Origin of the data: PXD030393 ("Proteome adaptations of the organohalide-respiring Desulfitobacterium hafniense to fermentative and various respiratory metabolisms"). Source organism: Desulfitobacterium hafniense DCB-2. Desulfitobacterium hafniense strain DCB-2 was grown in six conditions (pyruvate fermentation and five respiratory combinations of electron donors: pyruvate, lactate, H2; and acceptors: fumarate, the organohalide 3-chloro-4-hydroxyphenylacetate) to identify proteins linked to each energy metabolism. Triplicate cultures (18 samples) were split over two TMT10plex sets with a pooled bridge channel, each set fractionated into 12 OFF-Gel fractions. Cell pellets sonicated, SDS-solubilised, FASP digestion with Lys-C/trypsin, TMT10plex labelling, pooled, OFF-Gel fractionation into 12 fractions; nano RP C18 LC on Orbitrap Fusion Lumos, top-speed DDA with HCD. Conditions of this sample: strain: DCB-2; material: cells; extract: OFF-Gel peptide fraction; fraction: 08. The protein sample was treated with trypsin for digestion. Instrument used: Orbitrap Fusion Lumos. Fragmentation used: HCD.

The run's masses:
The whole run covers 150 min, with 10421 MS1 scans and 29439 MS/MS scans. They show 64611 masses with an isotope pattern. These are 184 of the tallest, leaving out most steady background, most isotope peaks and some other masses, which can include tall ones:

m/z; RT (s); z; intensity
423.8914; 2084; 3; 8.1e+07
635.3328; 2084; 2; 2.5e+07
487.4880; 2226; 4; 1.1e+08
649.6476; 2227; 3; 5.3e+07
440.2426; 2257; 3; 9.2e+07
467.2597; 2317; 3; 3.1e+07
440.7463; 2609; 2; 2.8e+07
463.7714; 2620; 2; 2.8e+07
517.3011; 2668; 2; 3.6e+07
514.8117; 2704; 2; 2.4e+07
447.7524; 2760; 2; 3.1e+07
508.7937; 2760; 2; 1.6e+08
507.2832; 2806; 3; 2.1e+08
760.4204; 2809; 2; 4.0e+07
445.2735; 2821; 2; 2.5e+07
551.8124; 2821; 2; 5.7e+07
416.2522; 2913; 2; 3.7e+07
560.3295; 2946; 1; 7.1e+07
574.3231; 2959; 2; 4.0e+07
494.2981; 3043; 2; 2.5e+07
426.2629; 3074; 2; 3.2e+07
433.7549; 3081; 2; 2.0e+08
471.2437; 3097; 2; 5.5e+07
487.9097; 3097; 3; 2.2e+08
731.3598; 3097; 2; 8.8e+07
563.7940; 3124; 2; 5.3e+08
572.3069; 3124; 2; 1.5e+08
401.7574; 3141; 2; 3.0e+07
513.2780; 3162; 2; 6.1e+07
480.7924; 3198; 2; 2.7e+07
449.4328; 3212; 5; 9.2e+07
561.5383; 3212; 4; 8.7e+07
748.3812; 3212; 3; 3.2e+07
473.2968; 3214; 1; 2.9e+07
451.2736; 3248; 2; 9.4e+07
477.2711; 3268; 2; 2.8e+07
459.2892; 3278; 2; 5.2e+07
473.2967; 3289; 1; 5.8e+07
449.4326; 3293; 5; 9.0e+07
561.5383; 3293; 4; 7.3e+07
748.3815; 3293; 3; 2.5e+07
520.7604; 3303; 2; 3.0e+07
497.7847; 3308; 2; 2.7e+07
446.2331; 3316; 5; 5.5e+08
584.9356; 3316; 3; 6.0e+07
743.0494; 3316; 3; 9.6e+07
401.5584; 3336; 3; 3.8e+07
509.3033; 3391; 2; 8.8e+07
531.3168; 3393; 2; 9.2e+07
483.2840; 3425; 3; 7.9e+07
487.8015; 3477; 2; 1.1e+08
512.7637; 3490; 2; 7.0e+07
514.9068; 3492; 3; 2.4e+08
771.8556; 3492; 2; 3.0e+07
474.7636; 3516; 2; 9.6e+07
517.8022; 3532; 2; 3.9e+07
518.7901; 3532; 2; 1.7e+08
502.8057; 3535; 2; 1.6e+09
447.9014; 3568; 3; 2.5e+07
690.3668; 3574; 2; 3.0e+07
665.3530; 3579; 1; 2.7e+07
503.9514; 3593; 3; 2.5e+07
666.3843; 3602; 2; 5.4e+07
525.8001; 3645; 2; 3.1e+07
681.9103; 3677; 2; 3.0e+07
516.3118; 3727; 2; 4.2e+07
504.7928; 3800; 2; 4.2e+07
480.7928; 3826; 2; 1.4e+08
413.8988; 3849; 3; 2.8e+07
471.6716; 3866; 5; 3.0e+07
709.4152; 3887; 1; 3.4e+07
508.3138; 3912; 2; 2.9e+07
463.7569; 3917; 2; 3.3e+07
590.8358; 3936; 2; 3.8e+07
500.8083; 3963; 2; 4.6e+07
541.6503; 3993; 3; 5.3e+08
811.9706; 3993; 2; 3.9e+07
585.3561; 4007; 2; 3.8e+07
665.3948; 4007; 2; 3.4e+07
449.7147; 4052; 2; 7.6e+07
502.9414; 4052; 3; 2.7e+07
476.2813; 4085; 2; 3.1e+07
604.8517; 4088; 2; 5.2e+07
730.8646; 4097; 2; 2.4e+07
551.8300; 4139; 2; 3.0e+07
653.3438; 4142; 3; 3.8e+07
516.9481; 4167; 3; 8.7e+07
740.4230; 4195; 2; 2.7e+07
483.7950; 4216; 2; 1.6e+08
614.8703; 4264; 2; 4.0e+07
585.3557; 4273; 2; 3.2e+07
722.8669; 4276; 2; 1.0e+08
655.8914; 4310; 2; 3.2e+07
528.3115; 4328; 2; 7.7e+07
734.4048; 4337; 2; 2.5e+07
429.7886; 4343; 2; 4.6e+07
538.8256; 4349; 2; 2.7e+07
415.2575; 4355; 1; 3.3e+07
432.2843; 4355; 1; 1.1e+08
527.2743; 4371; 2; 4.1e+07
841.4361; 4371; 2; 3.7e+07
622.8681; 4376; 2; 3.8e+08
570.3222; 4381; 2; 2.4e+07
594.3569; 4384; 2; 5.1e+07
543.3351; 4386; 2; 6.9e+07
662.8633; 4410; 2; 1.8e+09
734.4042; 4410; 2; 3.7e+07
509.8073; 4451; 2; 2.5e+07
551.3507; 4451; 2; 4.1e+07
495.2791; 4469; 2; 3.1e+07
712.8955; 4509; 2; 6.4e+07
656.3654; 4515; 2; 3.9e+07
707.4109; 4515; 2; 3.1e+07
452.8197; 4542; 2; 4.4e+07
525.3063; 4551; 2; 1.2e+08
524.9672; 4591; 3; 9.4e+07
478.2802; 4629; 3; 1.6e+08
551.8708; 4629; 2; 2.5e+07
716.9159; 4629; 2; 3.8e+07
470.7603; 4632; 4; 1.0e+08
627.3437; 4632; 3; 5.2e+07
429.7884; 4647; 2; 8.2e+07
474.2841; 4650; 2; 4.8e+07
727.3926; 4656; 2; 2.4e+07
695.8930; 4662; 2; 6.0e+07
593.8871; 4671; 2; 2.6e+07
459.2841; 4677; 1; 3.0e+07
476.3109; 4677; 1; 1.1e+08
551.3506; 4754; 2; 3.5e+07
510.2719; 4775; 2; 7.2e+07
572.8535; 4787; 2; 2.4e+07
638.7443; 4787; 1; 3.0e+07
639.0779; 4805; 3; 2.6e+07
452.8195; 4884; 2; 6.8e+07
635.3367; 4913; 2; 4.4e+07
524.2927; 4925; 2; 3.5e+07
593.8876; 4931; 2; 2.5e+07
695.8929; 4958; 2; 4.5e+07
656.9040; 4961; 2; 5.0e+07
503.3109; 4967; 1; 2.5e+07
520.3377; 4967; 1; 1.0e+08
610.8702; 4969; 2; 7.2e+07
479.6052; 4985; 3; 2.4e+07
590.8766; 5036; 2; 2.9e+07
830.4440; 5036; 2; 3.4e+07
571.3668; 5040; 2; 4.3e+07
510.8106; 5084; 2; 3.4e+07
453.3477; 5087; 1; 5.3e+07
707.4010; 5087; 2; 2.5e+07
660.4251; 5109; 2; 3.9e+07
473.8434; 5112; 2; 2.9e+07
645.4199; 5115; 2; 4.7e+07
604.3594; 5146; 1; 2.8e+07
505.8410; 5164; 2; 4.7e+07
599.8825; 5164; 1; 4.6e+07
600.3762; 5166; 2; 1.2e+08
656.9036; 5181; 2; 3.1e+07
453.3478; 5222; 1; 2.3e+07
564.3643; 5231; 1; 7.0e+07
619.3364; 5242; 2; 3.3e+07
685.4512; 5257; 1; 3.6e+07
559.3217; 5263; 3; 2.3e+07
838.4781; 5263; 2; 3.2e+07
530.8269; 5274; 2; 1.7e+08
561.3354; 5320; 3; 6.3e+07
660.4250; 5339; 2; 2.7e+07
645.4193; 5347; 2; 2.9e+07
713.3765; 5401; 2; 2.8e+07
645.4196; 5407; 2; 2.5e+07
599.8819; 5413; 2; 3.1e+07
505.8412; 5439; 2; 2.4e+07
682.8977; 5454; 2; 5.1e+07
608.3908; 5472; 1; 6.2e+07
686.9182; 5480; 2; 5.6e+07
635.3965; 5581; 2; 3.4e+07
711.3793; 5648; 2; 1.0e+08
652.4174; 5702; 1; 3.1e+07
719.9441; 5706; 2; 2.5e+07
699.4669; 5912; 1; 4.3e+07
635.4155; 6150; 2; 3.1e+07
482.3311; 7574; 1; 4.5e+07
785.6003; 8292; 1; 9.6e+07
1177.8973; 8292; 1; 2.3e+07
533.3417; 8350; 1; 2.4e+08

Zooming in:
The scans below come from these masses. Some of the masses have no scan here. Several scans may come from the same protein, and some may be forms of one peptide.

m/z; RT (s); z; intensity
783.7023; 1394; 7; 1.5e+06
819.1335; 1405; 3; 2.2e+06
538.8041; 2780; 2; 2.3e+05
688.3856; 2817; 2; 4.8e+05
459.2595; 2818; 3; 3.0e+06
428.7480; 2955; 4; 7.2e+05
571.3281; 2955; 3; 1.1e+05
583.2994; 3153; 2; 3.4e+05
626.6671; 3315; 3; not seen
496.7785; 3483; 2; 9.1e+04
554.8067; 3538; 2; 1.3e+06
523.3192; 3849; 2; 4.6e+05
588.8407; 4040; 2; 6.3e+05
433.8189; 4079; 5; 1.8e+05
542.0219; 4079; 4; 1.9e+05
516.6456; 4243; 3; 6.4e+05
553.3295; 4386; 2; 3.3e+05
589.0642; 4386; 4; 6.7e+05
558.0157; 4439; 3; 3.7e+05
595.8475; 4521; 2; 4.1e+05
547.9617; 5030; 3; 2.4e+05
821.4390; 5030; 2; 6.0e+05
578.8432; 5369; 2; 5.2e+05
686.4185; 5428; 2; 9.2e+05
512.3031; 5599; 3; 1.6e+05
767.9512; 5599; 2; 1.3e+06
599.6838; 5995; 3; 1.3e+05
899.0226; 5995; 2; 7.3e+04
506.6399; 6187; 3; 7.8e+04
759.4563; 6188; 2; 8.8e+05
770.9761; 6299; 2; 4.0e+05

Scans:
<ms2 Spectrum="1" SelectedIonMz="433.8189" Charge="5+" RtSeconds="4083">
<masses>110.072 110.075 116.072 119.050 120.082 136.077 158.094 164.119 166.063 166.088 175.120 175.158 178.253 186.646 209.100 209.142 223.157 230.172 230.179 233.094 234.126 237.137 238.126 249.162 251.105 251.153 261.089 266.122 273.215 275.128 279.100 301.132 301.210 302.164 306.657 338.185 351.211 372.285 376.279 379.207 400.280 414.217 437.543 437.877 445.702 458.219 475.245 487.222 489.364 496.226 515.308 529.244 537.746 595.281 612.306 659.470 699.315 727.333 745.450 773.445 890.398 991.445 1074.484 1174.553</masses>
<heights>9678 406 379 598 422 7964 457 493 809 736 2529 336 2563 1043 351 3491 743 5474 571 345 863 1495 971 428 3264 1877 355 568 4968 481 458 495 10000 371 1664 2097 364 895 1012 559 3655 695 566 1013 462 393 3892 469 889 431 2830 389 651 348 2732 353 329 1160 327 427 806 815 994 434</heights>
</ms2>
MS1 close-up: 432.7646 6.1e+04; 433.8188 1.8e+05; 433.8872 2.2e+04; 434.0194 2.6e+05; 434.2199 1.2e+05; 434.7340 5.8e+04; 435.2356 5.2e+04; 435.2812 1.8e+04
What each peak is: 175.120 y1 +R; 338.185 y2 +Y; 475.245 y3 +H; 238.126 y3 2+; 612.306 y4 +H; 306.657 y4 2+; 727.333 y5 +D; 890.398 y6 +Y; 445.702 y6 2+; 991.445 y7 +T; 496.226 y7 2+; 301.210 b1 +[TMT6plex]-A; 400.280 b2 +V; 515.308 b3 +D; 158.094 y1-NH3; 458.219 y3-NH3; 595.281 y4-NH3; 487.222 y7-H2O 2+; 1074.484 y8-CH4SO; 773.445 b5-H2O; 273.215 a1; 372.285 a2; 209.142 int HV-CO; 223.157 int LH-CO; 237.137 int HV; 251.105 int DY-CO; 251.153 int LH; 275.128 int HH; 279.100 int DY; 301.132 int HY; 414.217 int YLH; 529.244 int DYLH; 110.072 imm H; 136.077 imm Y; 230.172 cleaved tag
Sequence: [TMT6plex]-AVDYLHVM[Oxidation]TYDHHYR
Match probability: 95%
Source protein: Glycoside hydrolase family 18 (Dhaf_4489, B8FWJ2)

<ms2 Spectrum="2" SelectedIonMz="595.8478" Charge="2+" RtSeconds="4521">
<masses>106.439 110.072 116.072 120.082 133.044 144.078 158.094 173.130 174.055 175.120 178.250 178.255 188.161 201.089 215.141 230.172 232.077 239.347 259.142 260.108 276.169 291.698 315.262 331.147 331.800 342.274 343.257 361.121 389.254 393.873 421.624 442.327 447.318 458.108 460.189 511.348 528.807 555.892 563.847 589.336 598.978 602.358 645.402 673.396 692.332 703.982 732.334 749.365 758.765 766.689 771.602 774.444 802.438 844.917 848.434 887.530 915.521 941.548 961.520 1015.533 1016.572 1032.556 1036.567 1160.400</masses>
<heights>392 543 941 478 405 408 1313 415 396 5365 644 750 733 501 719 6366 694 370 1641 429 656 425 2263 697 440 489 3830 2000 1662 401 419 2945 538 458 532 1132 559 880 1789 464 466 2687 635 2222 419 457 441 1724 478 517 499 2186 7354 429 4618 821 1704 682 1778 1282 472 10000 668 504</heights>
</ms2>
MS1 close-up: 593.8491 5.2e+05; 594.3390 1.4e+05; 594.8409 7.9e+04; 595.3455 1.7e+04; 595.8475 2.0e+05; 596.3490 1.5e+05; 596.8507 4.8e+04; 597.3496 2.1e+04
What each peak is: 175.120 y1 +R; 276.169 y2 +T; 389.254 y3 +I; 589.336 y5 +AE; 749.365 y6 +C[Carbamidomethyl]; 848.434 y7 +V; 343.257 b1 +[TMT6plex]-L; 442.327 b2 +V; 602.358 b3 +C[Carbamidomethyl]; 673.396 b4 +A; 802.438 b5 +E; 915.521 b6 +I; 1016.572 b7 +T; 158.094 y1-NH3; 259.142 y2-NH3; 732.334 y6-NH3; 315.262 a1; 645.402 a4; 774.444 a5; 887.530 a6; 201.089 int AE; 215.141 int IT; 232.077 int C[Carbamidomethyl]A; 260.108 int VC[Carbamidomethyl]; 331.147 int VC[Carbamidomethyl]A; 361.121 int C[Carbamidomethyl]AE; 460.189 int VC[Carbamidomethyl]AE; 133.044 imm C(cam); 230.172 cleaved tag
Sequence: [TMT6plex]-LVC[Carbamidomethyl]AEITR
Match probability: 99%
Source protein: 60 kDa chaperonin (Dhaf_0716, B8FVZ4)

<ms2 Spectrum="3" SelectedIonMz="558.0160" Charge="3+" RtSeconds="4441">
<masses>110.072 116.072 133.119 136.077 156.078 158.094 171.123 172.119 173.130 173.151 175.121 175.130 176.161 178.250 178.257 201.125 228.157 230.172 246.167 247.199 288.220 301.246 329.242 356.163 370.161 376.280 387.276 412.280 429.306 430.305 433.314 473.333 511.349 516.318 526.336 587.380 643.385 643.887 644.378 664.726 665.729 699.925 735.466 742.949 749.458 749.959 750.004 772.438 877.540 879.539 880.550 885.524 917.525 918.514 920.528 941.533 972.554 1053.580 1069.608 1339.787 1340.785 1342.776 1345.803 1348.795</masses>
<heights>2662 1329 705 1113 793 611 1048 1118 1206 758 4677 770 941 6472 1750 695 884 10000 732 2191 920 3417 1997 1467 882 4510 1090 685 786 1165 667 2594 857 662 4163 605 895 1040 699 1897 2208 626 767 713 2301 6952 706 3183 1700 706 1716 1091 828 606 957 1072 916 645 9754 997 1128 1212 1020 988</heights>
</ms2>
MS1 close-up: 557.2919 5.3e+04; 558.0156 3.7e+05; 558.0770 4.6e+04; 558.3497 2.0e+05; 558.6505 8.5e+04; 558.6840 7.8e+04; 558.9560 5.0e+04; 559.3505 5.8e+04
What each peak is: 175.121 y1 +R; 387.276 y3 +IV; 516.318 y4 +E; 644.378 y5 +Q; 772.438 y7 +GA; 885.524 y8 +I; 972.554 y9 +S; 643.385 b8 2+; 699.925 b9 2+ +I; 749.458 b10 2+ +V; 158.094 y1-NH3; 230.172 cleaved tag; 643.887 b8 2+ isotope
Sequence: [TMT6plex]-K[TMT6plex]P[Oxidation]SIGAQEIVR
Match probability: 40%
Source protein: Phosphate transport regulator (Dhaf_4359, B8FVG2), if the peptide is right

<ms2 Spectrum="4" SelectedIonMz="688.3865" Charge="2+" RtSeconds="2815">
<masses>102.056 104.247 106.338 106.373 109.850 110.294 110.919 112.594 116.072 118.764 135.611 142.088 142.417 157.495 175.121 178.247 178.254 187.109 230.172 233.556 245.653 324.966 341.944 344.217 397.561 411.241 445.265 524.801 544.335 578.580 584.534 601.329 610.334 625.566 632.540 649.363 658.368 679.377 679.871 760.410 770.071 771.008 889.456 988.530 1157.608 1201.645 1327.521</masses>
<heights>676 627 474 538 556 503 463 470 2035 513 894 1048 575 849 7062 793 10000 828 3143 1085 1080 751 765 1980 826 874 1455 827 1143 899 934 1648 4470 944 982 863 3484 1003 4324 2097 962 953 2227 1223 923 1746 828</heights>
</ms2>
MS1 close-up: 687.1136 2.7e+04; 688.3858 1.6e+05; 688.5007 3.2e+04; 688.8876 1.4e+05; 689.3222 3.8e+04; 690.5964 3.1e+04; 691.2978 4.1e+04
What each peak is: 175.121 y1 +R; 344.217 b1 +[TMT6plex]-N; 445.265 b2 +T; 544.335 b3 +V; 760.410 b5 +SE; 889.456 b6 +E; 988.530 b7 +V; 1201.645 b9 +GR; 601.329 b9 2+; 679.377 p-H2O 2+; 679.871 p-NH3 2+; 102.056 imm E; 230.172 cleaved tag
Sequence: [TMT6plex]-NTVSEEVGRR
Match probability: 99%
Source protein: Serine--tRNA ligase (serS, B8FXX3)

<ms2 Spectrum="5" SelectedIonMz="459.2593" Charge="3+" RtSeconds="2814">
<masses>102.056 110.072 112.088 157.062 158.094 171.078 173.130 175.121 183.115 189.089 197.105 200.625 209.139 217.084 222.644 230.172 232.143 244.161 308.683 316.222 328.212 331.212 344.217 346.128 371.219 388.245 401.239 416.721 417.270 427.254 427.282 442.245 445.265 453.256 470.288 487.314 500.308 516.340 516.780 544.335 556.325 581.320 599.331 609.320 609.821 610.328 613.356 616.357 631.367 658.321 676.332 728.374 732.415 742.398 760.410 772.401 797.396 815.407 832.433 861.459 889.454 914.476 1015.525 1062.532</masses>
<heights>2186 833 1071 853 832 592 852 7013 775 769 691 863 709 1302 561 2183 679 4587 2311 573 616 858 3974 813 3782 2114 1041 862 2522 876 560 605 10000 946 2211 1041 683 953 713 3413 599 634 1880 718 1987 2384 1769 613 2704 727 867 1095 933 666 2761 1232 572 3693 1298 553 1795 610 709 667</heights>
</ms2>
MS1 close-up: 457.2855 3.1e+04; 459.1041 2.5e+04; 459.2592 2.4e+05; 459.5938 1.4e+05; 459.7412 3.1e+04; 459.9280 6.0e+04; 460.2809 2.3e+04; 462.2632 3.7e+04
The same neutral mass as scan 4, at another charge and at about the same time. Shared peaks include that scan's b1, b2, b3, b5, b6 and y1.
What each peak is: 175.121 y1 +R; 388.245 y3 +GR; 487.314 y4 +V; 244.161 y4 2+; 616.357 y5 +E; 308.683 y5 2+; 832.433 y7 +SE; 416.721 y7 2+; 516.780 y9 2+ +TV; 344.217 b1 +[TMT6plex]-N; 445.265 b2 +T; 544.335 b3 +V; 631.367 b4 +S; 760.410 b5 +E; 889.454 b6 +E; 158.094 y1-NH3; 371.219 y3-NH3; 470.288 y4-NH3; 599.331 y5-NH3; 728.374 y6-NH3; 815.407 y7-NH3; 914.476 y8-NH3; 1015.525 y9-NH3; 427.254 b2-H2O; 613.356 b4-H2O; 742.398 b5-H2O; 316.222 a1; 417.270 a2; 516.340 a3; 732.415 a5; 861.459 a6; 453.256 p-H2O 3+; 189.089 int SE-CO; 217.084 int SE; 346.128 int SEE; 442.245 int EVGR; 102.056 imm E; 112.088 imm R-NH3; 230.172 cleaved tag
Sequence: [TMT6plex]-NTVSEEVGRR
Match probability: 99%
Source protein: Serine--tRNA ligase (serS, B8FXX3)

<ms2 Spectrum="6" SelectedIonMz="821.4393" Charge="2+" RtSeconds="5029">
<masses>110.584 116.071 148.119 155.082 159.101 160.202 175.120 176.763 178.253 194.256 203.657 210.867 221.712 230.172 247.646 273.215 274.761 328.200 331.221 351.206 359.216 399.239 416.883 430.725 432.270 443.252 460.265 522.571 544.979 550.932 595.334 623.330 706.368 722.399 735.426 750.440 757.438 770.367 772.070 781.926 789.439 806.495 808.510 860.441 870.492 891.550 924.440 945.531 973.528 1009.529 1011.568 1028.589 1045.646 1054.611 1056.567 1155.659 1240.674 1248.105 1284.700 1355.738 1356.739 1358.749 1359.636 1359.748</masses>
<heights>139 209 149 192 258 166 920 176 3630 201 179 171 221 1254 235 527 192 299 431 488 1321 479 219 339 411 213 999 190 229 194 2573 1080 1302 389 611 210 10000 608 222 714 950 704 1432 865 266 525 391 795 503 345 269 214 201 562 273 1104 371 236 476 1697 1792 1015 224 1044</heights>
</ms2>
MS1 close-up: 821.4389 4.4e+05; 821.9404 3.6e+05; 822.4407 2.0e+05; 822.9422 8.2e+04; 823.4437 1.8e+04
What each peak is: 175.120 y1 +R; 359.216 b1 +[TMT6plex]-E; 460.265 b2 +T; 623.330 b3 +Y; 770.367 b4 +M[Oxidation]; 924.440 b6 +PG; 328.200 y3-NH3; 351.206 y6-NH3 2+; 808.510 y8-CH4SO; 706.368 b4-CH4SO; 860.441 b6-CH4SO; 973.528 b7-CH4SO; 331.221 a1; 432.270 a2; 595.334 a3; 789.439 p-CH4SO 2+; 230.172 cleaved tag
Sequence: [TMT6plex]-ETYM[Oxidation]PGIM[Oxidation]LAVR
Match probability: 99%
Source protein: 4-hydroxy-tetrahydrodipicolinate reductase (dapB, B8FQZ3)

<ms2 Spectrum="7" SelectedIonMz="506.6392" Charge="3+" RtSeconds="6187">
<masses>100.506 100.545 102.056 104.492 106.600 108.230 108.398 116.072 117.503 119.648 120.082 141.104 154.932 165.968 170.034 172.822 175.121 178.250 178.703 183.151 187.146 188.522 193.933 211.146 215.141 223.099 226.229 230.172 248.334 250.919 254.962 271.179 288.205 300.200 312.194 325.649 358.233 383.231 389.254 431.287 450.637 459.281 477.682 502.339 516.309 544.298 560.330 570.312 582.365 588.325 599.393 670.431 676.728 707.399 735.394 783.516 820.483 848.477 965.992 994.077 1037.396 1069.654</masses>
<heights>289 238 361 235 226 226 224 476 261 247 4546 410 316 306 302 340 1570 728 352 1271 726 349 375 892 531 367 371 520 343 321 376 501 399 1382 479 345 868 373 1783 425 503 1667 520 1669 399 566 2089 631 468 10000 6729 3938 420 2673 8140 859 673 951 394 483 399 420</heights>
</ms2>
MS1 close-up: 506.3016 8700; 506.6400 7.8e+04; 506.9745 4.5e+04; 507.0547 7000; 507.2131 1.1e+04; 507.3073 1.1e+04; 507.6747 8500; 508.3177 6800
What each peak is: 175.121 y1 +R; 288.205 y2 +L; 389.254 y3 +T; 502.339 y4 +L; 599.393 y5 +P; 300.200 y5 2+; 670.431 y6 +A; 783.516 y7 +I; 358.233 b2 +[TMT6plex]-GA; 459.281 b3 +T; 588.325 b4 +E; 735.394 b5 +F; 848.477 b6 +I; 271.179 y2-NH3; 582.365 y5-NH3; 570.312 b4-H2O; 431.287 a3; 560.330 a4; 707.399 a5; 820.483 a6; 183.151 int PL-CO; 187.146 int LT-CO; 211.146 int PL; 215.141 int LT; 312.194 int PLT; 383.231 int APLT; 102.056 imm E; 120.082 imm F; 230.172 cleaved tag
Sequence: [TMT6plex]-GATEFIAPLTLR
Match probability: 99%
Source protein: Coenzyme A biosynthesis bifunctional protein CoaBC (coaBC, B8FSC0)

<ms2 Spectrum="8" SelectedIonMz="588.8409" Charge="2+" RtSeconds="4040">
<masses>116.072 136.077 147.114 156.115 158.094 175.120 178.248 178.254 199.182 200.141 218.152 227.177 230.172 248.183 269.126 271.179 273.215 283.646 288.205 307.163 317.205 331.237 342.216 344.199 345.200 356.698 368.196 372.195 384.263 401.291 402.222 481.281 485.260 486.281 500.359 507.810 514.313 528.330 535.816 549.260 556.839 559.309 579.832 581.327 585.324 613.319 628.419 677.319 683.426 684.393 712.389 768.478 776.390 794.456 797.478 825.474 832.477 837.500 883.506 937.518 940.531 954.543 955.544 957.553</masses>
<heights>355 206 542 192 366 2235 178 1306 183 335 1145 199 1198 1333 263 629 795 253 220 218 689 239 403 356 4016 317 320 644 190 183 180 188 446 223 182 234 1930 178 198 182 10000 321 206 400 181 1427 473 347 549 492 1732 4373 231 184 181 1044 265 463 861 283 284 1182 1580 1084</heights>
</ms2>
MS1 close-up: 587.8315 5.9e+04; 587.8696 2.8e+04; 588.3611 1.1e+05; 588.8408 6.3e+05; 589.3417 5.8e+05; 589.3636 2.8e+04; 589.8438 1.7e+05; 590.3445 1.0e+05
What each peak is: 175.120 y1 +R; 288.205 y2 +I; 401.291 y3 +L; 500.359 y4 +V; 628.419 y5 +Q; 832.477 y7 +GM[Oxidation]; 345.200 b1 +[TMT6plex]-N[Deamidated]; 402.222 b2 +G; 549.260 b3 +M[Oxidation]; 677.319 b4 +Q; 776.390 b5 +V; 158.094 y1-NH3; 271.179 y2-NH3; 384.263 y3-NH3; 768.478 y7-CH4SO; 485.260 b3-CH4SO; 613.319 b4-CH4SO; 712.389 b5-CH4SO; 825.474 b6-CH4SO; 317.205 a1; 556.839 p-CH4SO 2+; 579.832 p-H2O 2+; 230.172 cleaved tag
Sequence: [TMT6plex]-N[Deamidated]GM[Oxidation]QVLIR
Match probability: 99%
Source protein: Adenine deaminase (ade, B8FPU4)

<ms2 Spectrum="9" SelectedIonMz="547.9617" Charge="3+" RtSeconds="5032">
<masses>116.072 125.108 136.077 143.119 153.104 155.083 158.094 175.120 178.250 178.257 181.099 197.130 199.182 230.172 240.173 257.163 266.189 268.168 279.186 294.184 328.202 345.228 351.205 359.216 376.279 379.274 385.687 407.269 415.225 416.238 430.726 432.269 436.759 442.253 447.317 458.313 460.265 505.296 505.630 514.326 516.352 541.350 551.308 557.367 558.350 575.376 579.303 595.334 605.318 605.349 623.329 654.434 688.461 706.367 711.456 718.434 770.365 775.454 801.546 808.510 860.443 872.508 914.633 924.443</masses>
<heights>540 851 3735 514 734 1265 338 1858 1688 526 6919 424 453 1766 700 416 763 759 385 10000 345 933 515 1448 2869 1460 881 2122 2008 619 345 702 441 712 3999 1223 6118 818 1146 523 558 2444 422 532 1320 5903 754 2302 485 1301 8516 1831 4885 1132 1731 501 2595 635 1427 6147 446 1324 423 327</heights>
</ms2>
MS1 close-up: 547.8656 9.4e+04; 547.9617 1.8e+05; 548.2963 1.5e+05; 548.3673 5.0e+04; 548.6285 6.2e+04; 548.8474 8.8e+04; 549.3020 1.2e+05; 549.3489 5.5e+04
The same neutral mass as scan 6, in a different charge state and at about the same time. Recurring here: scan 6's b1, b2, b3, b4, b6 and y1.
What each peak is: 175.120 y1 +R; 345.228 y3 +AV; 458.313 y4 +L; 605.349 y5 +M[Oxidation]; 718.434 y6 +I; 775.454 y7 +G; 872.508 y8 +P; 436.759 y8 2+; 359.216 b1 +[TMT6plex]-E; 460.265 b2 +T; 623.329 b3 +Y; 770.365 b4 +M[Oxidation]; 924.443 b6 +PG; 158.094 y1-NH3; 257.163 y2-NH3; 328.202 y3-NH3; 541.350 y5-CH4SO; 654.434 y6-CH4SO; 351.205 y6-NH3 2+; 711.456 y7-CH4SO; 808.510 y8-CH4SO; 442.253 b2-H2O; 605.318 b3-H2O; 706.367 b4-CH4SO; 860.443 b6-CH4SO; 432.269 a2; 595.334 a3; 268.168 int PGI; 136.077 imm Y; 230.172 cleaved tag
Sequence: [TMT6plex]-ETYM[Oxidation]PGIM[Oxidation]LAVR
Match probability: 99%
Source protein: 4-hydroxy-tetrahydrodipicolinate reductase (dapB, B8FQZ3)

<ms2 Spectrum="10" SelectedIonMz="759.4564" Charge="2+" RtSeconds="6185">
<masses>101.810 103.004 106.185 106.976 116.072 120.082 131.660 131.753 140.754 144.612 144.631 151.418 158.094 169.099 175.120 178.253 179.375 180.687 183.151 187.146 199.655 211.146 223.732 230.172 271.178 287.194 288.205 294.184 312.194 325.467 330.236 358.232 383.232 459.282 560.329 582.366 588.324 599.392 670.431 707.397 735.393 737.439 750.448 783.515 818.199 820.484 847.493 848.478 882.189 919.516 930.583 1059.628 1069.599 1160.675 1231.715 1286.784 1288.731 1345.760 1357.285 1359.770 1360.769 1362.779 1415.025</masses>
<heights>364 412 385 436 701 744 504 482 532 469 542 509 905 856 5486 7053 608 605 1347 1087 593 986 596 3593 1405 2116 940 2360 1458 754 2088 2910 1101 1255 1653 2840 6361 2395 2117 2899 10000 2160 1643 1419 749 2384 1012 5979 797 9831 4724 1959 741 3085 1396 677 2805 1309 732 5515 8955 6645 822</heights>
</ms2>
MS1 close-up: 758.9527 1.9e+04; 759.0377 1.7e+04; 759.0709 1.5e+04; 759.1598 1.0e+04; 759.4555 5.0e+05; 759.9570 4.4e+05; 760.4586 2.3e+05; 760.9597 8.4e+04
Same neutral mass as scan 7, in a different charge state and at about the same time. Recurring here: that scan's b4, b5, b6, y1, y2, y5, y6 and y7.
What each peak is: 175.120 y1 +R; 288.205 y2 +L; 599.392 y5 +PLT; 670.431 y6 +A; 783.515 y7 +I; 930.583 y8 +F; 1059.628 y9 +E; 1160.675 y10 +T; 1231.715 y11 +A; 287.194 b1 +[TMT6plex]-G; 358.232 b2 +A; 459.282 b3 +T; 588.324 b4 +E; 735.393 b5 +F; 848.478 b6 +I; 919.516 b7 +A; 158.094 y1-NH3; 271.178 y2-NH3; 582.366 y5-NH3; 330.236 a2; 560.329 a4; 707.397 a5; 820.484 a6; 750.448 p-H2O 2+; 169.099 int AP; 183.151 int PL-CO; 211.146 int PL; 294.184 int PLT-H2O; 312.194 int PLT; 383.232 int APLT; 120.082 imm F; 230.172 cleaved tag
Sequence: [TMT6plex]-GATEFIAPLTLR
Match probability: 99%
Source protein: Coenzyme A biosynthesis bifunctional protein CoaBC (coaBC, B8FSC0)

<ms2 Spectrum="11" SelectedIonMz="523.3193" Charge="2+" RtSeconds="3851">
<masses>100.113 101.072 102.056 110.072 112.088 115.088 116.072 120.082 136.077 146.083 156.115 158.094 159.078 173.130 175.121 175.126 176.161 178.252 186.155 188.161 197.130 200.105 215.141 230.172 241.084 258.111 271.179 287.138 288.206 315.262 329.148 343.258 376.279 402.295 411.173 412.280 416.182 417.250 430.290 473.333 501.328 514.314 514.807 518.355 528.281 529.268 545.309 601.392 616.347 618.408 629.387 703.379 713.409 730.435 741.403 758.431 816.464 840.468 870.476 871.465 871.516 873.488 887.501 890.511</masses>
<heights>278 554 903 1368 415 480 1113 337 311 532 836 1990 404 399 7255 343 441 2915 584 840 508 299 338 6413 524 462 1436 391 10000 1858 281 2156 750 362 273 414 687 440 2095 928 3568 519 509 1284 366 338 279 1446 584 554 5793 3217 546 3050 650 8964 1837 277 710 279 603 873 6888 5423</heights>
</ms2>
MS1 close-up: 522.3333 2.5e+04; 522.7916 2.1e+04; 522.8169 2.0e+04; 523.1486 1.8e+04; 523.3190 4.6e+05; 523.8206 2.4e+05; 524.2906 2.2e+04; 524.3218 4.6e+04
What each peak is: 175.121 y1 +R; 288.206 y2 +I; 417.250 y3 +E; 545.309 y4 +Q; 616.347 y5 +A; 703.379 y6 +S; 343.258 b1 +[TMT6plex]-L; 430.290 b2 +S; 501.328 b3 +A; 629.387 b4 +Q; 758.431 b5 +E; 871.516 b6 +I; 158.094 y1-NH3; 271.179 y2-NH3; 528.281 y4-NH3; 412.280 b2-H2O; 741.403 b5-NH3; 315.262 a1; 402.295 a2; 473.333 a3; 601.392 a4; 730.435 a5; 514.314 p-H2O 2+; 514.807 p-NH3 2+; 159.078 int SA; 200.105 int AQ; 258.111 int QE; 287.138 int SAQ; 329.148 int AQE; 416.182 int SAQE; 101.072 imm Q; 102.056 imm E; 112.088 imm R-NH3; 230.172 cleaved tag
Sequence: [TMT6plex]-LSAQEIR
Match probability: 99%
Source protein: GmrSD restriction endonucleases N-terminal domain-containing protein (Dhaf_0643, B8FVS2)

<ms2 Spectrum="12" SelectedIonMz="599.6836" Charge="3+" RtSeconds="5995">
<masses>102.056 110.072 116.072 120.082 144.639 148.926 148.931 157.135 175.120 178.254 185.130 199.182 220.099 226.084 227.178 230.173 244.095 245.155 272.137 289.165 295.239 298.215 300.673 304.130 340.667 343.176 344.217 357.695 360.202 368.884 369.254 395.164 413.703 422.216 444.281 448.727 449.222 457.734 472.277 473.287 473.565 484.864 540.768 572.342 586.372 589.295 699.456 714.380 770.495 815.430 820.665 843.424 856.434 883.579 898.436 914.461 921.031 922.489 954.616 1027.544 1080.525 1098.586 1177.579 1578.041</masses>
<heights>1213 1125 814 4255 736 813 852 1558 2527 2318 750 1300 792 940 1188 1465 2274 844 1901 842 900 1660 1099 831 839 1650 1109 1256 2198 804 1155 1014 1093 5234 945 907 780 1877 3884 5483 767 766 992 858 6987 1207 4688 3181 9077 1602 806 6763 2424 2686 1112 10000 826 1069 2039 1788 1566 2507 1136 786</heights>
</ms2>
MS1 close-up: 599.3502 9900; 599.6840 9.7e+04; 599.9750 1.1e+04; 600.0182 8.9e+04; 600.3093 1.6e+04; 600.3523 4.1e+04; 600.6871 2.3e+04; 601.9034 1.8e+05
What each peak is: 175.120 y1 +R; 289.165 y2 +N; 360.202 y3 +A; 473.287 y4 +L; 586.372 y5 +L; 699.456 y6 +I; 770.495 y7 +A; 883.579 y8 +I; 954.616 y9 +A; 344.217 b1 +[TMT6plex]-N; 472.277 b2 +Q; 714.380 b4 +QN; 843.424 b5 +E; 914.461 b6 +A; 1027.544 b7 +I; 1098.586 b8 +A; 272.137 y2-NH3; 343.176 y3-NH3; 444.281 a2; 572.342 a3; 815.430 a5; 157.135 int AI-CO; 185.130 int AI; 199.182 int IL-CO; 226.084 int NE-H2O; 227.178 int IL; 244.095 int NE; 298.215 int IAI; 369.254 int AIAI; 102.056 imm E; 230.173 cleaved tag
Sequence: [TMT6plex]-NQQNEAIAILLANR
Match probability: 99%
Source protein: Cytoplasmic chaperone TorD family protein (Dhaf_4691, B8FXT7)

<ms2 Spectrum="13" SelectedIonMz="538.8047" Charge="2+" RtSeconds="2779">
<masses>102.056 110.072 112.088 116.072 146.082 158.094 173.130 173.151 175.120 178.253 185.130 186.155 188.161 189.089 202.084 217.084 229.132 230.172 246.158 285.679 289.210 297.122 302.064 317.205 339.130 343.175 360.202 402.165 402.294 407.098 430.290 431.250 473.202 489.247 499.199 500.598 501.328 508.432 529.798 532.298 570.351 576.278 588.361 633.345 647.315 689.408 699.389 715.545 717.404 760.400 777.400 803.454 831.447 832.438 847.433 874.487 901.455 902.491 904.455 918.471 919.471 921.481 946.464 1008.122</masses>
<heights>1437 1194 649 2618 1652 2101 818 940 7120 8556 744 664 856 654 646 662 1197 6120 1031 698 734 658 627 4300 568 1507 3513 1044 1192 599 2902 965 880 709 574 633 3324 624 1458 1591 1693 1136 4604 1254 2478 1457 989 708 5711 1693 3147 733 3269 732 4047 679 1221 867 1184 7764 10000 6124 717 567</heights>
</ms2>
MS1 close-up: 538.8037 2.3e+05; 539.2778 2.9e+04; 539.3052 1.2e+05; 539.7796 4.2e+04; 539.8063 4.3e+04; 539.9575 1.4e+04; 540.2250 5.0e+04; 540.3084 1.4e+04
What each peak is: 175.120 y1 +R; 246.158 y2 +A; 360.202 y3 +N; 489.247 y4 +E; 576.278 y5 +S; 647.315 y6 +A; 760.400 y7 +I; 317.205 b1 +[TMT6plex]-S; 430.290 b2 +I; 501.328 b3 +A; 588.361 b4 +S; 717.404 b5 +E; 831.447 b6 +N; 902.491 b7 +A; 158.094 y1-NH3; 229.132 y2-NH3; 343.175 y3-NH3; 570.351 b4-H2O; 699.389 b5-H2O; 289.210 a1; 402.294 a2; 689.408 a5; 803.454 a6; 874.487 a7; 529.798 p-H2O 2+; 185.130 int IA; 189.089 int SE-CO; 217.084 int SE; 402.165 int ASEN; 102.056 imm E; 112.088 imm R-NH3; 230.172 cleaved tag
Sequence: [TMT6plex]-SIASENAR
Match probability: 99%
Source protein: 1,4-dihydroxy-2-naphthoyl-CoA synthase (menB, B8FTZ0)

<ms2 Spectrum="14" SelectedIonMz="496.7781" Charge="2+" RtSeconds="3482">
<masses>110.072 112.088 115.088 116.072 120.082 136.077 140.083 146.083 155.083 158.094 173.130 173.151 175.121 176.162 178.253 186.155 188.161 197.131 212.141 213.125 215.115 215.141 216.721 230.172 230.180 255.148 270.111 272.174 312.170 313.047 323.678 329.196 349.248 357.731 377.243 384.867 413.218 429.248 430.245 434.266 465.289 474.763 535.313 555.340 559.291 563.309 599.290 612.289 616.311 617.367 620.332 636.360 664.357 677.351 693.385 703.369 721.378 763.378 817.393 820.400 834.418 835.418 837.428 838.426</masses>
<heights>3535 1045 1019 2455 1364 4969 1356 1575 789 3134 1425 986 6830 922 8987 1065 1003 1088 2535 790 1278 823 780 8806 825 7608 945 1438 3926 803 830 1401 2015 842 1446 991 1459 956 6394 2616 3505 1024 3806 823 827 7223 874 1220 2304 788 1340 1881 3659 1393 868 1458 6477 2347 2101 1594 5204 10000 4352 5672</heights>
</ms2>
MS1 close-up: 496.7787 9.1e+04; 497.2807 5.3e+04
What each peak is: 175.121 y1 +R; 272.174 y2 +P; 329.196 y3 +G; 430.245 y4 +T; 559.291 y5 +Q[Deamidated]; 616.311 y6 +G; 377.243 b1 +[TMT6plex]-F; 434.266 b2 +G; 563.309 b3 +Q[Deamidated]; 664.357 b4 +T; 721.378 b5 +G; 158.094 y1-NH3; 255.148 y2-NH3; 312.170 y3-NH3; 413.218 y4-NH3; 599.290 y6-NH3; 703.369 b5-H2O; 349.248 a1; 535.313 a3; 636.360 a4; 693.385 a5; 155.083 int GP; 112.088 imm R-NH3; 120.082 imm F; 230.172 cleaved tag
Sequence: [TMT6plex]-FGQ[Deamidated]TGPR
Match probability: 99%
Source protein: 1,4-dihydroxy-2-naphthoyl-CoA synthase (menB, B8FTZ0)

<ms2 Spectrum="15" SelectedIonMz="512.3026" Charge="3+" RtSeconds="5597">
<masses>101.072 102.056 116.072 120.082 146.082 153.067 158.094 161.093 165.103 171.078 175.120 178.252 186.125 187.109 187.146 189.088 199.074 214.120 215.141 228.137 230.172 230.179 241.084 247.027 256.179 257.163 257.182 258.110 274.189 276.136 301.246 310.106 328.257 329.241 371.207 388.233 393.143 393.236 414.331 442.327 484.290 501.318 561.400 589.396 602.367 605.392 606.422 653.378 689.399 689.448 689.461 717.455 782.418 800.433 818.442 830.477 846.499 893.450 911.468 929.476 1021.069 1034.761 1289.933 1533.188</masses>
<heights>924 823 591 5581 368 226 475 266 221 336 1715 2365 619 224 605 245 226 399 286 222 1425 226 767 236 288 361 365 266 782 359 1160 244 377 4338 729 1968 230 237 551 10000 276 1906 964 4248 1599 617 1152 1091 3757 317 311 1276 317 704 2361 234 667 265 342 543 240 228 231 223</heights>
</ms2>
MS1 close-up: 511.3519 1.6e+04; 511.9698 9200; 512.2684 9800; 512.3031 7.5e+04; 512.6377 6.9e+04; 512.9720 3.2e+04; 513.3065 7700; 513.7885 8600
What each peak is: 175.120 y1 +R; 274.189 y2 +V; 388.233 y3 +N; 501.318 y4 +L; 602.367 y5 +T; 689.399 y6 +S; 818.442 y7 +E; 329.241 b1 +[TMT6plex]-V; 442.327 b2 +L; 589.396 b3 +F; 717.455 b4 +Q; 846.499 b5 +E; 158.094 y1-NH3; 256.179 y2-H2O; 257.163 y2-NH3; 371.207 y3-NH3; 484.290 y4-NH3; 800.433 y7-H2O; 929.476 y8-NH3; 301.246 a1; 414.331 a2; 561.400 a3; 689.461 a4; 161.093 int ST-CO; 171.078 int ST-H2O; 186.125 int NV-CO; 187.146 int TL-CO; 189.088 int ST; 214.120 int NV; 215.141 int TL; 228.137 int LN; 258.110 int QE; 276.136 int FQ; 101.072 imm Q; 102.056 imm E; 120.082 imm F; 230.172 cleaved tag
Sequence: [TMT6plex]-VLFQESTLNVR
Match probability: 99%
Source protein: Cytoplasmic chaperone TorD family protein (Dhaf_4691, B8FXT7)

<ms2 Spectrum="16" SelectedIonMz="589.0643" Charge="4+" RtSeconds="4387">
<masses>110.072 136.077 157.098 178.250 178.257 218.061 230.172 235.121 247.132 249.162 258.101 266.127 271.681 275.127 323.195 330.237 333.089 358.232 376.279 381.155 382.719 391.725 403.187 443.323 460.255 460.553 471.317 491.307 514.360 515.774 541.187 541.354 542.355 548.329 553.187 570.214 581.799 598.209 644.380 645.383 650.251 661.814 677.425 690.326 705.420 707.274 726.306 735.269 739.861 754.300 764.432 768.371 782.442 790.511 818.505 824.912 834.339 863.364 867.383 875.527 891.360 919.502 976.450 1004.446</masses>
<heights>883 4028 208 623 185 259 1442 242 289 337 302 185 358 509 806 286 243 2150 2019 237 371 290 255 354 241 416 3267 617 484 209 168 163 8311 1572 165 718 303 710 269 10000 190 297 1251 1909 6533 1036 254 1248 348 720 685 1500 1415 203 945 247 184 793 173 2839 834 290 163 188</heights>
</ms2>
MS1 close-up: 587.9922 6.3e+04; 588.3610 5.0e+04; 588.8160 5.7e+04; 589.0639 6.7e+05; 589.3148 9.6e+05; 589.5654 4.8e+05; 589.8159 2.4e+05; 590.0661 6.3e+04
What each peak is: 376.279 y1 +K[TMT6plex]; 491.307 y2 +D; 548.329 y3 +G; 645.383 y4 +P; 323.195 y4 2+; 782.442 y5 +H; 391.725 y5 2+; 919.502 y6 +H; 460.255 y6 2+; 581.799 y8 2+ +DQ; 661.814 y9 2+ +C[Carbamidomethyl]; 690.326 y10 2+ +G; 460.553 y10 3+; 739.861 y11 2+ +V; 768.371 y12 2+ +G; 824.912 y13 2+ +L; 358.232 b1 +[TMT6plex]-Q; 471.317 b2 +L; 542.355 b3 +A; 705.420 b4 +Y; 818.505 b5 +L; 875.527 b6 +G; 764.432 y5-H2O; 382.719 y5-H2O 2+; 515.774 y7-NH3 2+; 330.237 a1; 443.323 a2; 514.360 a3; 677.425 a4; 790.511 a5; 157.098 int GV; 218.061 int GC[Carbamidomethyl]; 235.121 int HP; 247.132 int HH-CO; 266.127 int QH; 275.127 int HH; 333.089 int GC[Carbamidomethyl]D; 381.155 int DQH; 403.187 int QHH; 541.187 int C[Carbamidomethyl]DQH; 110.072 imm H; 136.077 imm Y; 230.172 cleaved tag
Sequence: [TMT6plex]-QLAYLGVGC[Carbamidomethyl]DQHHPGDK[TMT6plex]
Match probability: 99%
Source protein: histidine kinase (Dhaf_1339, B8G277)

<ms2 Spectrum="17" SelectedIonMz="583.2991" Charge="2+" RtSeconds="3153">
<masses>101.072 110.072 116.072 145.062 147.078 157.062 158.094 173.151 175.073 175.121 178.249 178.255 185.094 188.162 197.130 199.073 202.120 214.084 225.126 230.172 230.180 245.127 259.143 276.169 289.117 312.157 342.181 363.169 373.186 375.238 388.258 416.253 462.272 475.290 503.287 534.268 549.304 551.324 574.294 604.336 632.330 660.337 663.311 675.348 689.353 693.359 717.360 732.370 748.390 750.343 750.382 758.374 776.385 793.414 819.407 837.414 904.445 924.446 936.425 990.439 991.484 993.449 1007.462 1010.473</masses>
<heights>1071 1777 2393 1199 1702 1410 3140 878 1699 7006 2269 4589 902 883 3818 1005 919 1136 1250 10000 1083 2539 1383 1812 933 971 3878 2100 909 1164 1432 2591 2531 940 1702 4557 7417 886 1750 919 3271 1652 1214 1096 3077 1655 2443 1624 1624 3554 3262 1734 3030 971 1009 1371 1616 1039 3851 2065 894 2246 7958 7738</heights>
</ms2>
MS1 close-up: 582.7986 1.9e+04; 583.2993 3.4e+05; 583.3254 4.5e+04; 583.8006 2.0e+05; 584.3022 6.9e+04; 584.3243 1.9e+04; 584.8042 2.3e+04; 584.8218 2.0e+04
What each peak is: 175.121 y1 +R; 534.268 y5; 663.311 y6 +E; 750.343 y7 +S; 416.253 b1 +[TMT6plex]-W; 503.287 b2 +S; 632.330 b3 +E; 689.353 b4 +G; 776.385 b5 +S; 904.445 b6 +Q; 991.484 b7 +S; 158.094 y1-NH3; 245.127 y2-NH3; 373.186 y3-NH3; 758.374 b5-H2O; 388.258 a1; 475.290 a2; 604.336 a3; 748.390 a5; 574.294 p-H2O 2+; 101.072 imm Q; 230.172 cleaved tag
Sequence: [TMT6plex]-WSEGSQSR
Match probability: 99%
Source protein: GmrSD restriction endonucleases N-terminal domain-containing protein (Dhaf_0643, B8FVS2)

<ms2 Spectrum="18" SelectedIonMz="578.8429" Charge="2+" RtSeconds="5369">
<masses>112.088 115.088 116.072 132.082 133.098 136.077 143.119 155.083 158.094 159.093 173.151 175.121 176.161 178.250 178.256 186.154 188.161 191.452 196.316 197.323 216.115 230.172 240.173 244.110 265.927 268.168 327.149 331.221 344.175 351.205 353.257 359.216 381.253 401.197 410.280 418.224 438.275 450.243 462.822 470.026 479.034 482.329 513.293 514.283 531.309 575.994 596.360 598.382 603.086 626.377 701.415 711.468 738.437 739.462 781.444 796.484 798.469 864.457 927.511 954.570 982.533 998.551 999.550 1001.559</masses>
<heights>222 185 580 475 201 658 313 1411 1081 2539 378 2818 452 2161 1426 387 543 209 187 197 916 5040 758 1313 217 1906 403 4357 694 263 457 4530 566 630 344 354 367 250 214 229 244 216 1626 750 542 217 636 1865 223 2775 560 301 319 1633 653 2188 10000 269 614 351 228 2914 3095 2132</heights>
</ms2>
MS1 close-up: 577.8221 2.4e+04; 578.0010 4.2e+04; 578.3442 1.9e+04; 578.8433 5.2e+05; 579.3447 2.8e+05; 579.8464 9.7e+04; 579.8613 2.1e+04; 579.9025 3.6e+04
What each peak is: 175.121 y1 +R; 418.224 y3 +GW; 531.309 y4 +L; 701.415 y6 +GI; 798.469 y7 +P; 359.216 b1 +[TMT6plex]-E; 513.293 b3 +PG; 626.377 b4 +I; 739.462 b5 +L; 796.484 b6 +G; 158.094 y1-NH3; 344.175 y2-NH3; 401.197 y3-NH3; 514.283 y4-NH3; 781.444 y7-NH3; 331.221 a1; 598.382 a4; 711.468 a5; 155.083 int PG; 216.115 int GW-CO; 244.110 int GW; 268.168 int PGI; 381.253 int PGIL; 438.275 int PGILG; 112.088 imm R-NH3; 159.093 imm W; 230.172 cleaved tag
Sequence: [TMT6plex]-EPGILGWR
Match probability: 99%
Source protein: Bifunctional NAD(P)H-hydrate repair enzyme (nnrD, B8G279)

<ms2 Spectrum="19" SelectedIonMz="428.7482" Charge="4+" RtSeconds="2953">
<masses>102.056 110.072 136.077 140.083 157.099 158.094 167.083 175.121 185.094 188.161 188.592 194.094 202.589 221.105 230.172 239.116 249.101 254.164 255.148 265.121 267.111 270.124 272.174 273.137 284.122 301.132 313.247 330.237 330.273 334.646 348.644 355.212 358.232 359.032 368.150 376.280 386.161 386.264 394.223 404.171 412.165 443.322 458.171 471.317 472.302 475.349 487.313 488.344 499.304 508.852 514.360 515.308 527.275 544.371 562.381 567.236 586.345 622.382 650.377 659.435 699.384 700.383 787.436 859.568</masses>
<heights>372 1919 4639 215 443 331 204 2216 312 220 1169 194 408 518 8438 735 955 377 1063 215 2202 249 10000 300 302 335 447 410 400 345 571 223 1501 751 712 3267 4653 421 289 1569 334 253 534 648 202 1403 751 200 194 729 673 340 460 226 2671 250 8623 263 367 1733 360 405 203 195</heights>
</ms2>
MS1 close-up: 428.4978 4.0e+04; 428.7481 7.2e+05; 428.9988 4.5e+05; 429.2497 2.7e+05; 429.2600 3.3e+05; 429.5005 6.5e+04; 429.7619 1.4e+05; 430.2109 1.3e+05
What each peak is: 376.280 y1 +K[TMT6plex]; 475.349 y2 +V; 562.381 y3 +S; 659.435 y4 +P; 508.852 y5 2+ +K[TMT6plex]; 267.111 b2 +HE; 404.171 b3 +H; 202.589 b3 2+; 567.236 b4 +Y; 284.122 b4 2+; 348.644 b5 2+ +E; 527.275 b6 2+ +K[TMT6plex]; 544.371 y3-H2O; 249.101 b2-H2O; 386.161 b3-H2O; 239.116 a2; 650.377 int YEK[TMT6plex]; 787.436 int HYEK[TMT6plex]; 102.056 imm E; 110.072 imm H; 136.077 imm Y; 230.172 cleaved tag
Sequence: HEHYEK[TMT6plex]PSVK[TMT6plex]
Match probability: 99%
Source protein: Small ribosomal subunit protein bS21 (rpsU, B8FUM7)

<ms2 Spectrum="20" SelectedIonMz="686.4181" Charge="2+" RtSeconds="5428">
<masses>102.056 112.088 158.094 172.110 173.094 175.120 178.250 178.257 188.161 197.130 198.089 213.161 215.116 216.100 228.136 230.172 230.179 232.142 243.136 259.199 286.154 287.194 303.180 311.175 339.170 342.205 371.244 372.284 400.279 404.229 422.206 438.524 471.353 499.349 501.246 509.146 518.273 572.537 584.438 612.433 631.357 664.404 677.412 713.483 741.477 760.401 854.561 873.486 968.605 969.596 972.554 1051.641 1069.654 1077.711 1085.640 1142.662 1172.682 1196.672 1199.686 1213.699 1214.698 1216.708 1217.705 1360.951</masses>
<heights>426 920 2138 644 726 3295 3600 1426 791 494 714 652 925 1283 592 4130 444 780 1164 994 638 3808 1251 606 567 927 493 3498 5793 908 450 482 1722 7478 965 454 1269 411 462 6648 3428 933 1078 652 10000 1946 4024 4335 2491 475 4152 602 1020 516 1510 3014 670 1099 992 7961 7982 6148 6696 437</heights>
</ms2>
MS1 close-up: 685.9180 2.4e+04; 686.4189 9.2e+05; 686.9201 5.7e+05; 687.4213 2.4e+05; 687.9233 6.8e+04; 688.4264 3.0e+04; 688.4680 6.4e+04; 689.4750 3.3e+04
What each peak is: 175.120 y1 +R; 232.142 y2 +G; 303.180 y3 +A; 404.229 y4 +T; 518.273 y5 +N; 631.357 y6 +L; 760.401 y7 +E; 873.486 y8 +I; 972.554 y9 +V; 1085.640 y10 +L; 287.194 b1 +[TMT6plex]-G; 400.279 b2 +L; 499.349 b3 +V; 612.433 b4 +I; 741.477 b5 +E; 854.561 b6 +L; 968.605 b7 +N; 1069.654 b8 +T; 158.094 y1-NH3; 215.116 y2-NH3; 286.154 y3-NH3; 501.246 y5-NH3; 1051.641 b8-H2O; 259.199 a1; 372.284 a2; 471.353 a3; 584.438 a4; 713.483 a5; 677.412 p-H2O 2+; 173.094 int TA; 198.089 int NT-H2O; 213.161 int LV; 216.100 int NT; 228.136 int LN; 243.136 int IE; 342.205 int VIE; 102.056 imm E; 112.088 imm R-NH3; 230.172 cleaved tag
Sequence: [TMT6plex]-GLVIELNTAGR
Match probability: 99%
Source protein: Histidinol-phosphatase (Dhaf_4086, B8FT79)

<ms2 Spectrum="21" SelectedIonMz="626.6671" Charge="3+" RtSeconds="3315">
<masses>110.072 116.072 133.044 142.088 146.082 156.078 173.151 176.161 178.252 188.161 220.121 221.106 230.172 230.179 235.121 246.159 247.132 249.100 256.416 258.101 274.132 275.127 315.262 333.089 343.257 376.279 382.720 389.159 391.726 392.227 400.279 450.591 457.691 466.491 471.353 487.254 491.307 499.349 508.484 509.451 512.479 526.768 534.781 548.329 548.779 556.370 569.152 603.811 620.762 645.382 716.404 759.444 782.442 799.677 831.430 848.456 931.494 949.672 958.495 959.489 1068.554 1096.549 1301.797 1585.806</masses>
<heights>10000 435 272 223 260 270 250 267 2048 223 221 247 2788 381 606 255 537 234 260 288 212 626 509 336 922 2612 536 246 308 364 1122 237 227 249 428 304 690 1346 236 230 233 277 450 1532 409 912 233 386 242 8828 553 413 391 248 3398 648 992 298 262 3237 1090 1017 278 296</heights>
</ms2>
Against scan 16, the neutral mass is about 475.25 Da lighter. Recurring here: that scan's y1, y2, y3, y4, y5 and y5 2+. Moved by the same mass: scan 16's b5 to 343.257 (b1 here), b6 to 400.279 (b2 here).
What each peak is: 376.279 y1 +K[TMT6plex]; 491.307 y2 +D; 246.159 y2 2+; 548.329 y3 +G; 645.382 y4 +P; 782.442 y5 +H; 391.726 y5 2+; 343.257 b1 +[TMT6plex]-L; 400.279 b2 +G; 499.349 b3 +V; 556.370 b4 +G; 716.404 b5 +C[Carbamidomethyl]; 831.430 b6 +D; 959.489 b7 +Q; 1096.549 b8 +H; 548.779 b8 2+; 382.720 y5-H2O 2+; 315.262 a1; 471.353 a3; 931.494 a7; 1068.554 a8; 235.121 int HP; 247.132 int HH-CO; 275.127 int HH; 333.089 int GC[Carbamidomethyl]D; 110.072 imm H; 133.044 imm C(cam); 230.172 cleaved tag
Sequence: [TMT6plex]-LGVGC[Carbamidomethyl]DQHHPGDK[TMT6plex]
Match probability: 99%
Source protein: histidine kinase (Dhaf_1339, B8G277)

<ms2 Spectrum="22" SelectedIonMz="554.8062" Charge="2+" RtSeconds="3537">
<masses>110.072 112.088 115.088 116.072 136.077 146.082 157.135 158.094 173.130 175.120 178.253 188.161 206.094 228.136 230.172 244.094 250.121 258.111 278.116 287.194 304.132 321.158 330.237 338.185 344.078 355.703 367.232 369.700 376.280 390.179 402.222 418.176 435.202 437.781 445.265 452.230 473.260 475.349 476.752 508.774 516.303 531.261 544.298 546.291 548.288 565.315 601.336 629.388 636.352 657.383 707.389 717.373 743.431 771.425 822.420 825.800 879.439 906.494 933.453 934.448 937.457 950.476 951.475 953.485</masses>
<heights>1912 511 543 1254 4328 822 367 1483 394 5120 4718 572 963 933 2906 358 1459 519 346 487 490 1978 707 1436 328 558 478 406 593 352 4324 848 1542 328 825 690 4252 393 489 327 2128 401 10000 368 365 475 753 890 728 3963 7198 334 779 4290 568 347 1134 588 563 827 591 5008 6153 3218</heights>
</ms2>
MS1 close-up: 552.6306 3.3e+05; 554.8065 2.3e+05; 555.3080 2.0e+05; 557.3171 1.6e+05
What each peak is: 175.120 y1 +R; 338.185 y2 +Y; 452.230 y3 +N; 565.315 y4 +L; 636.352 y5 +A; 707.389 y6 +A; 822.420 y7 +D; 287.194 b1 +[TMT6plex]-G; 402.222 b2 +D; 473.260 b3 +A; 544.298 b4 +A; 657.383 b5 +L; 771.425 b6 +N; 158.094 y1-NH3; 321.158 y2-NH3; 435.202 y3-NH3; 548.288 y4-NH3; 445.265 a3; 516.303 a4; 629.388 a5; 743.431 a6; 546.291 p-NH3 2+; 228.136 int LN; 250.121 int NY-CO; 258.111 int DAA; 278.116 int NY; 112.088 imm R-NH3; 136.077 imm Y; 230.172 cleaved tag
Sequence: [TMT6plex]-GDAALNYR
Match probability: 99%
Source protein: Bifunctional NAD(P)H-hydrate repair enzyme (nnrD, B8G279)

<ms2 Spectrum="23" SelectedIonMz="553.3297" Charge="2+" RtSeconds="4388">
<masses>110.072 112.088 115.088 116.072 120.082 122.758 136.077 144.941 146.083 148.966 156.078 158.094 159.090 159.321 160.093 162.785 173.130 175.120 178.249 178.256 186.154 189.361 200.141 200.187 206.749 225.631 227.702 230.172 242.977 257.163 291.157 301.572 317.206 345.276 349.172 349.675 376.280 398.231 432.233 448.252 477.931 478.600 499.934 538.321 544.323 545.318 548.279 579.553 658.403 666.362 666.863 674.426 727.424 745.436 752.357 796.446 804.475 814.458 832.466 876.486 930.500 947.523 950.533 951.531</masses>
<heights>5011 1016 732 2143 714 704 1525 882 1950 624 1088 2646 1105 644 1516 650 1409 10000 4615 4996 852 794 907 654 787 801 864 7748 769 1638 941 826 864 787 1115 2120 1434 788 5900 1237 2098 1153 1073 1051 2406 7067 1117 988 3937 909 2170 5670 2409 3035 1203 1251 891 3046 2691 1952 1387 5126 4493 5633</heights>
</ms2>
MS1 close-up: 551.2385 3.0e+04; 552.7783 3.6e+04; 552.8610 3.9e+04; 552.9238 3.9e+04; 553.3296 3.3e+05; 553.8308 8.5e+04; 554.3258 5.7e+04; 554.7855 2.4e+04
What each peak is: 175.120 y1 +R; 448.252 y4 +SSV; 674.426 y6 +LI; 317.206 b1 +[TMT6plex]-S; 432.233 b2 +D; 545.318 b3 +L; 658.403 b4 +I; 745.436 b5 +S; 832.466 b6 +S; 158.094 y1-NH3; 257.163 y2-NH3; 727.424 b5-H2O; 814.458 b6-H2O; 804.475 a6; 544.323 p-H2O 2+; 112.088 imm R-NH3; 230.172 cleaved tag
Sequence: [TMT6plex]-SDLISSVR
Match probability: 99%
Source protein: DUF1156 domain-containing protein (Dhaf_0638, B8FV57)

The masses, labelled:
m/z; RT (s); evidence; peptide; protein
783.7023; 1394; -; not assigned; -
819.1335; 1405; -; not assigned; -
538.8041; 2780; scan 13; [TMT6plex]-SIASENAR; menB
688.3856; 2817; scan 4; [TMT6plex]-NTVSEEVGRR; serS
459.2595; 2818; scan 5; [TMT6plex]-NTVSEEVGRR; serS
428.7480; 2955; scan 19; HEHYEK[TMT6plex]PSVK[TMT6plex]; rpsU
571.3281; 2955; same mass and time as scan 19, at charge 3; HEHYEK[TMT6plex]PSVK[TMT6plex]; rpsU
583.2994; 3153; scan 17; [TMT6plex]-WSEGSQSR; GmrSD restriction endonucleases N-terminal domain-containing protein (B8FVS2)
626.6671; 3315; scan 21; [TMT6plex]-LGVGC[Carbamidomethyl]DQHHPGDK[TMT6plex]; histidine kinase (B8G277)
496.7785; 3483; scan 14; [TMT6plex]-FGQ[Deamidated]TGPR; menB
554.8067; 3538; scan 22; [TMT6plex]-GDAALNYR; nnrD
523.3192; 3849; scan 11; [TMT6plex]-LSAQEIR; GmrSD restriction endonucleases N-terminal domain-containing protein (B8FVS2)
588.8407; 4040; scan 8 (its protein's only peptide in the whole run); [TMT6plex]-N[Deamidated]GM[Oxidation]QVLIR; ade (rests on one peptide)
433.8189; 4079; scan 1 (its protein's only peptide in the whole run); [TMT6plex]-AVDYLHVM[Oxidation]TYDHHYR; Glycoside hydrolase family 18 (B8FWJ2) (rests on one peptide)
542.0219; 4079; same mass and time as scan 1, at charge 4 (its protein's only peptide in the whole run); [TMT6plex]-AVDYLHVM[Oxidation]TYDHHYR; Glycoside hydrolase family 18 (B8FWJ2) (rests on one peptide)
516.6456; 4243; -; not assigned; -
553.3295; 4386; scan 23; [TMT6plex]-SDLISSVR; DUF1156 domain-containing protein (B8FV57)
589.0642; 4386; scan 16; [TMT6plex]-QLAYLGVGC[Carbamidomethyl]DQHHPGDK[TMT6plex]; histidine kinase (B8G277)
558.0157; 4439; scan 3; [TMT6plex]-K[TMT6plex]P[Oxidation]SIGAQEIVR (only a guess); Phosphate transport regulator (B8FVG2), if the peptide is right
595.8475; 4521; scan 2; [TMT6plex]-LVC[Carbamidomethyl]AEITR; 60 kDa chaperonin (B8FVZ4)
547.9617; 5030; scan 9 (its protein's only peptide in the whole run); [TMT6plex]-ETYM[Oxidation]PGIM[Oxidation]LAVR; dapB (rests on one peptide)
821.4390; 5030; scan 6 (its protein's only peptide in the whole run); [TMT6plex]-ETYM[Oxidation]PGIM[Oxidation]LAVR; dapB (rests on one peptide)
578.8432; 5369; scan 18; [TMT6plex]-EPGILGWR; nnrD
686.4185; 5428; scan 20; [TMT6plex]-GLVIELNTAGR; Histidinol-phosphatase (B8FT79)
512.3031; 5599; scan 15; [TMT6plex]-VLFQESTLNVR; Cytoplasmic chaperone TorD family protein (B8FXT7)
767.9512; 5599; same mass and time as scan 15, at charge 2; [TMT6plex]-VLFQESTLNVR; Cytoplasmic chaperone TorD family protein (B8FXT7)
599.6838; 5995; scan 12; [TMT6plex]-NQQNEAIAILLANR; Cytoplasmic chaperone TorD family protein (B8FXT7)
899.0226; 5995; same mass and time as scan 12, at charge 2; [TMT6plex]-NQQNEAIAILLANR; Cytoplasmic chaperone TorD family protein (B8FXT7)
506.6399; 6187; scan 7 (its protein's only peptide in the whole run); [TMT6plex]-GATEFIAPLTLR; coaBC (rests on one peptide)
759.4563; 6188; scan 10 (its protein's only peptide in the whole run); [TMT6plex]-GATEFIAPLTLR; coaBC (rests on one peptide)
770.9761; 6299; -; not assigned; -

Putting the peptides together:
- Scans 11 and 17: 2 peptides of GmrSD restriction endonucleases N-terminal domain-containing protein (Dhaf_0643, B8FVS2). These scans cover residues 51-58 and 174-180 of its 374 residues.
- Scans 12 and 15: 2 peptides of Cytoplasmic chaperone TorD family protein (Dhaf_4691, B8FXT7). These scans cover residues 2-15 and 112-122 of its 228 residues.
- Scans 13 and 14: 2 peptides of 1,4-dihydroxy-2-naphthoyl-CoA synthase (menB, B8FTZ0). These scans cover residues 138-152 of its 279 residues.
- Scans 16 and 21: 2 peptides of histidine kinase (Dhaf_1339, B8G277). These scans cover residues 103-119 of its 426 residues.
- Scans 18 and 22: 2 peptides of Bifunctional NAD(P)H-hydrate repair enzyme (nnrD, B8G279). These scans cover residues 95-102 and 373-380 of its 521 residues.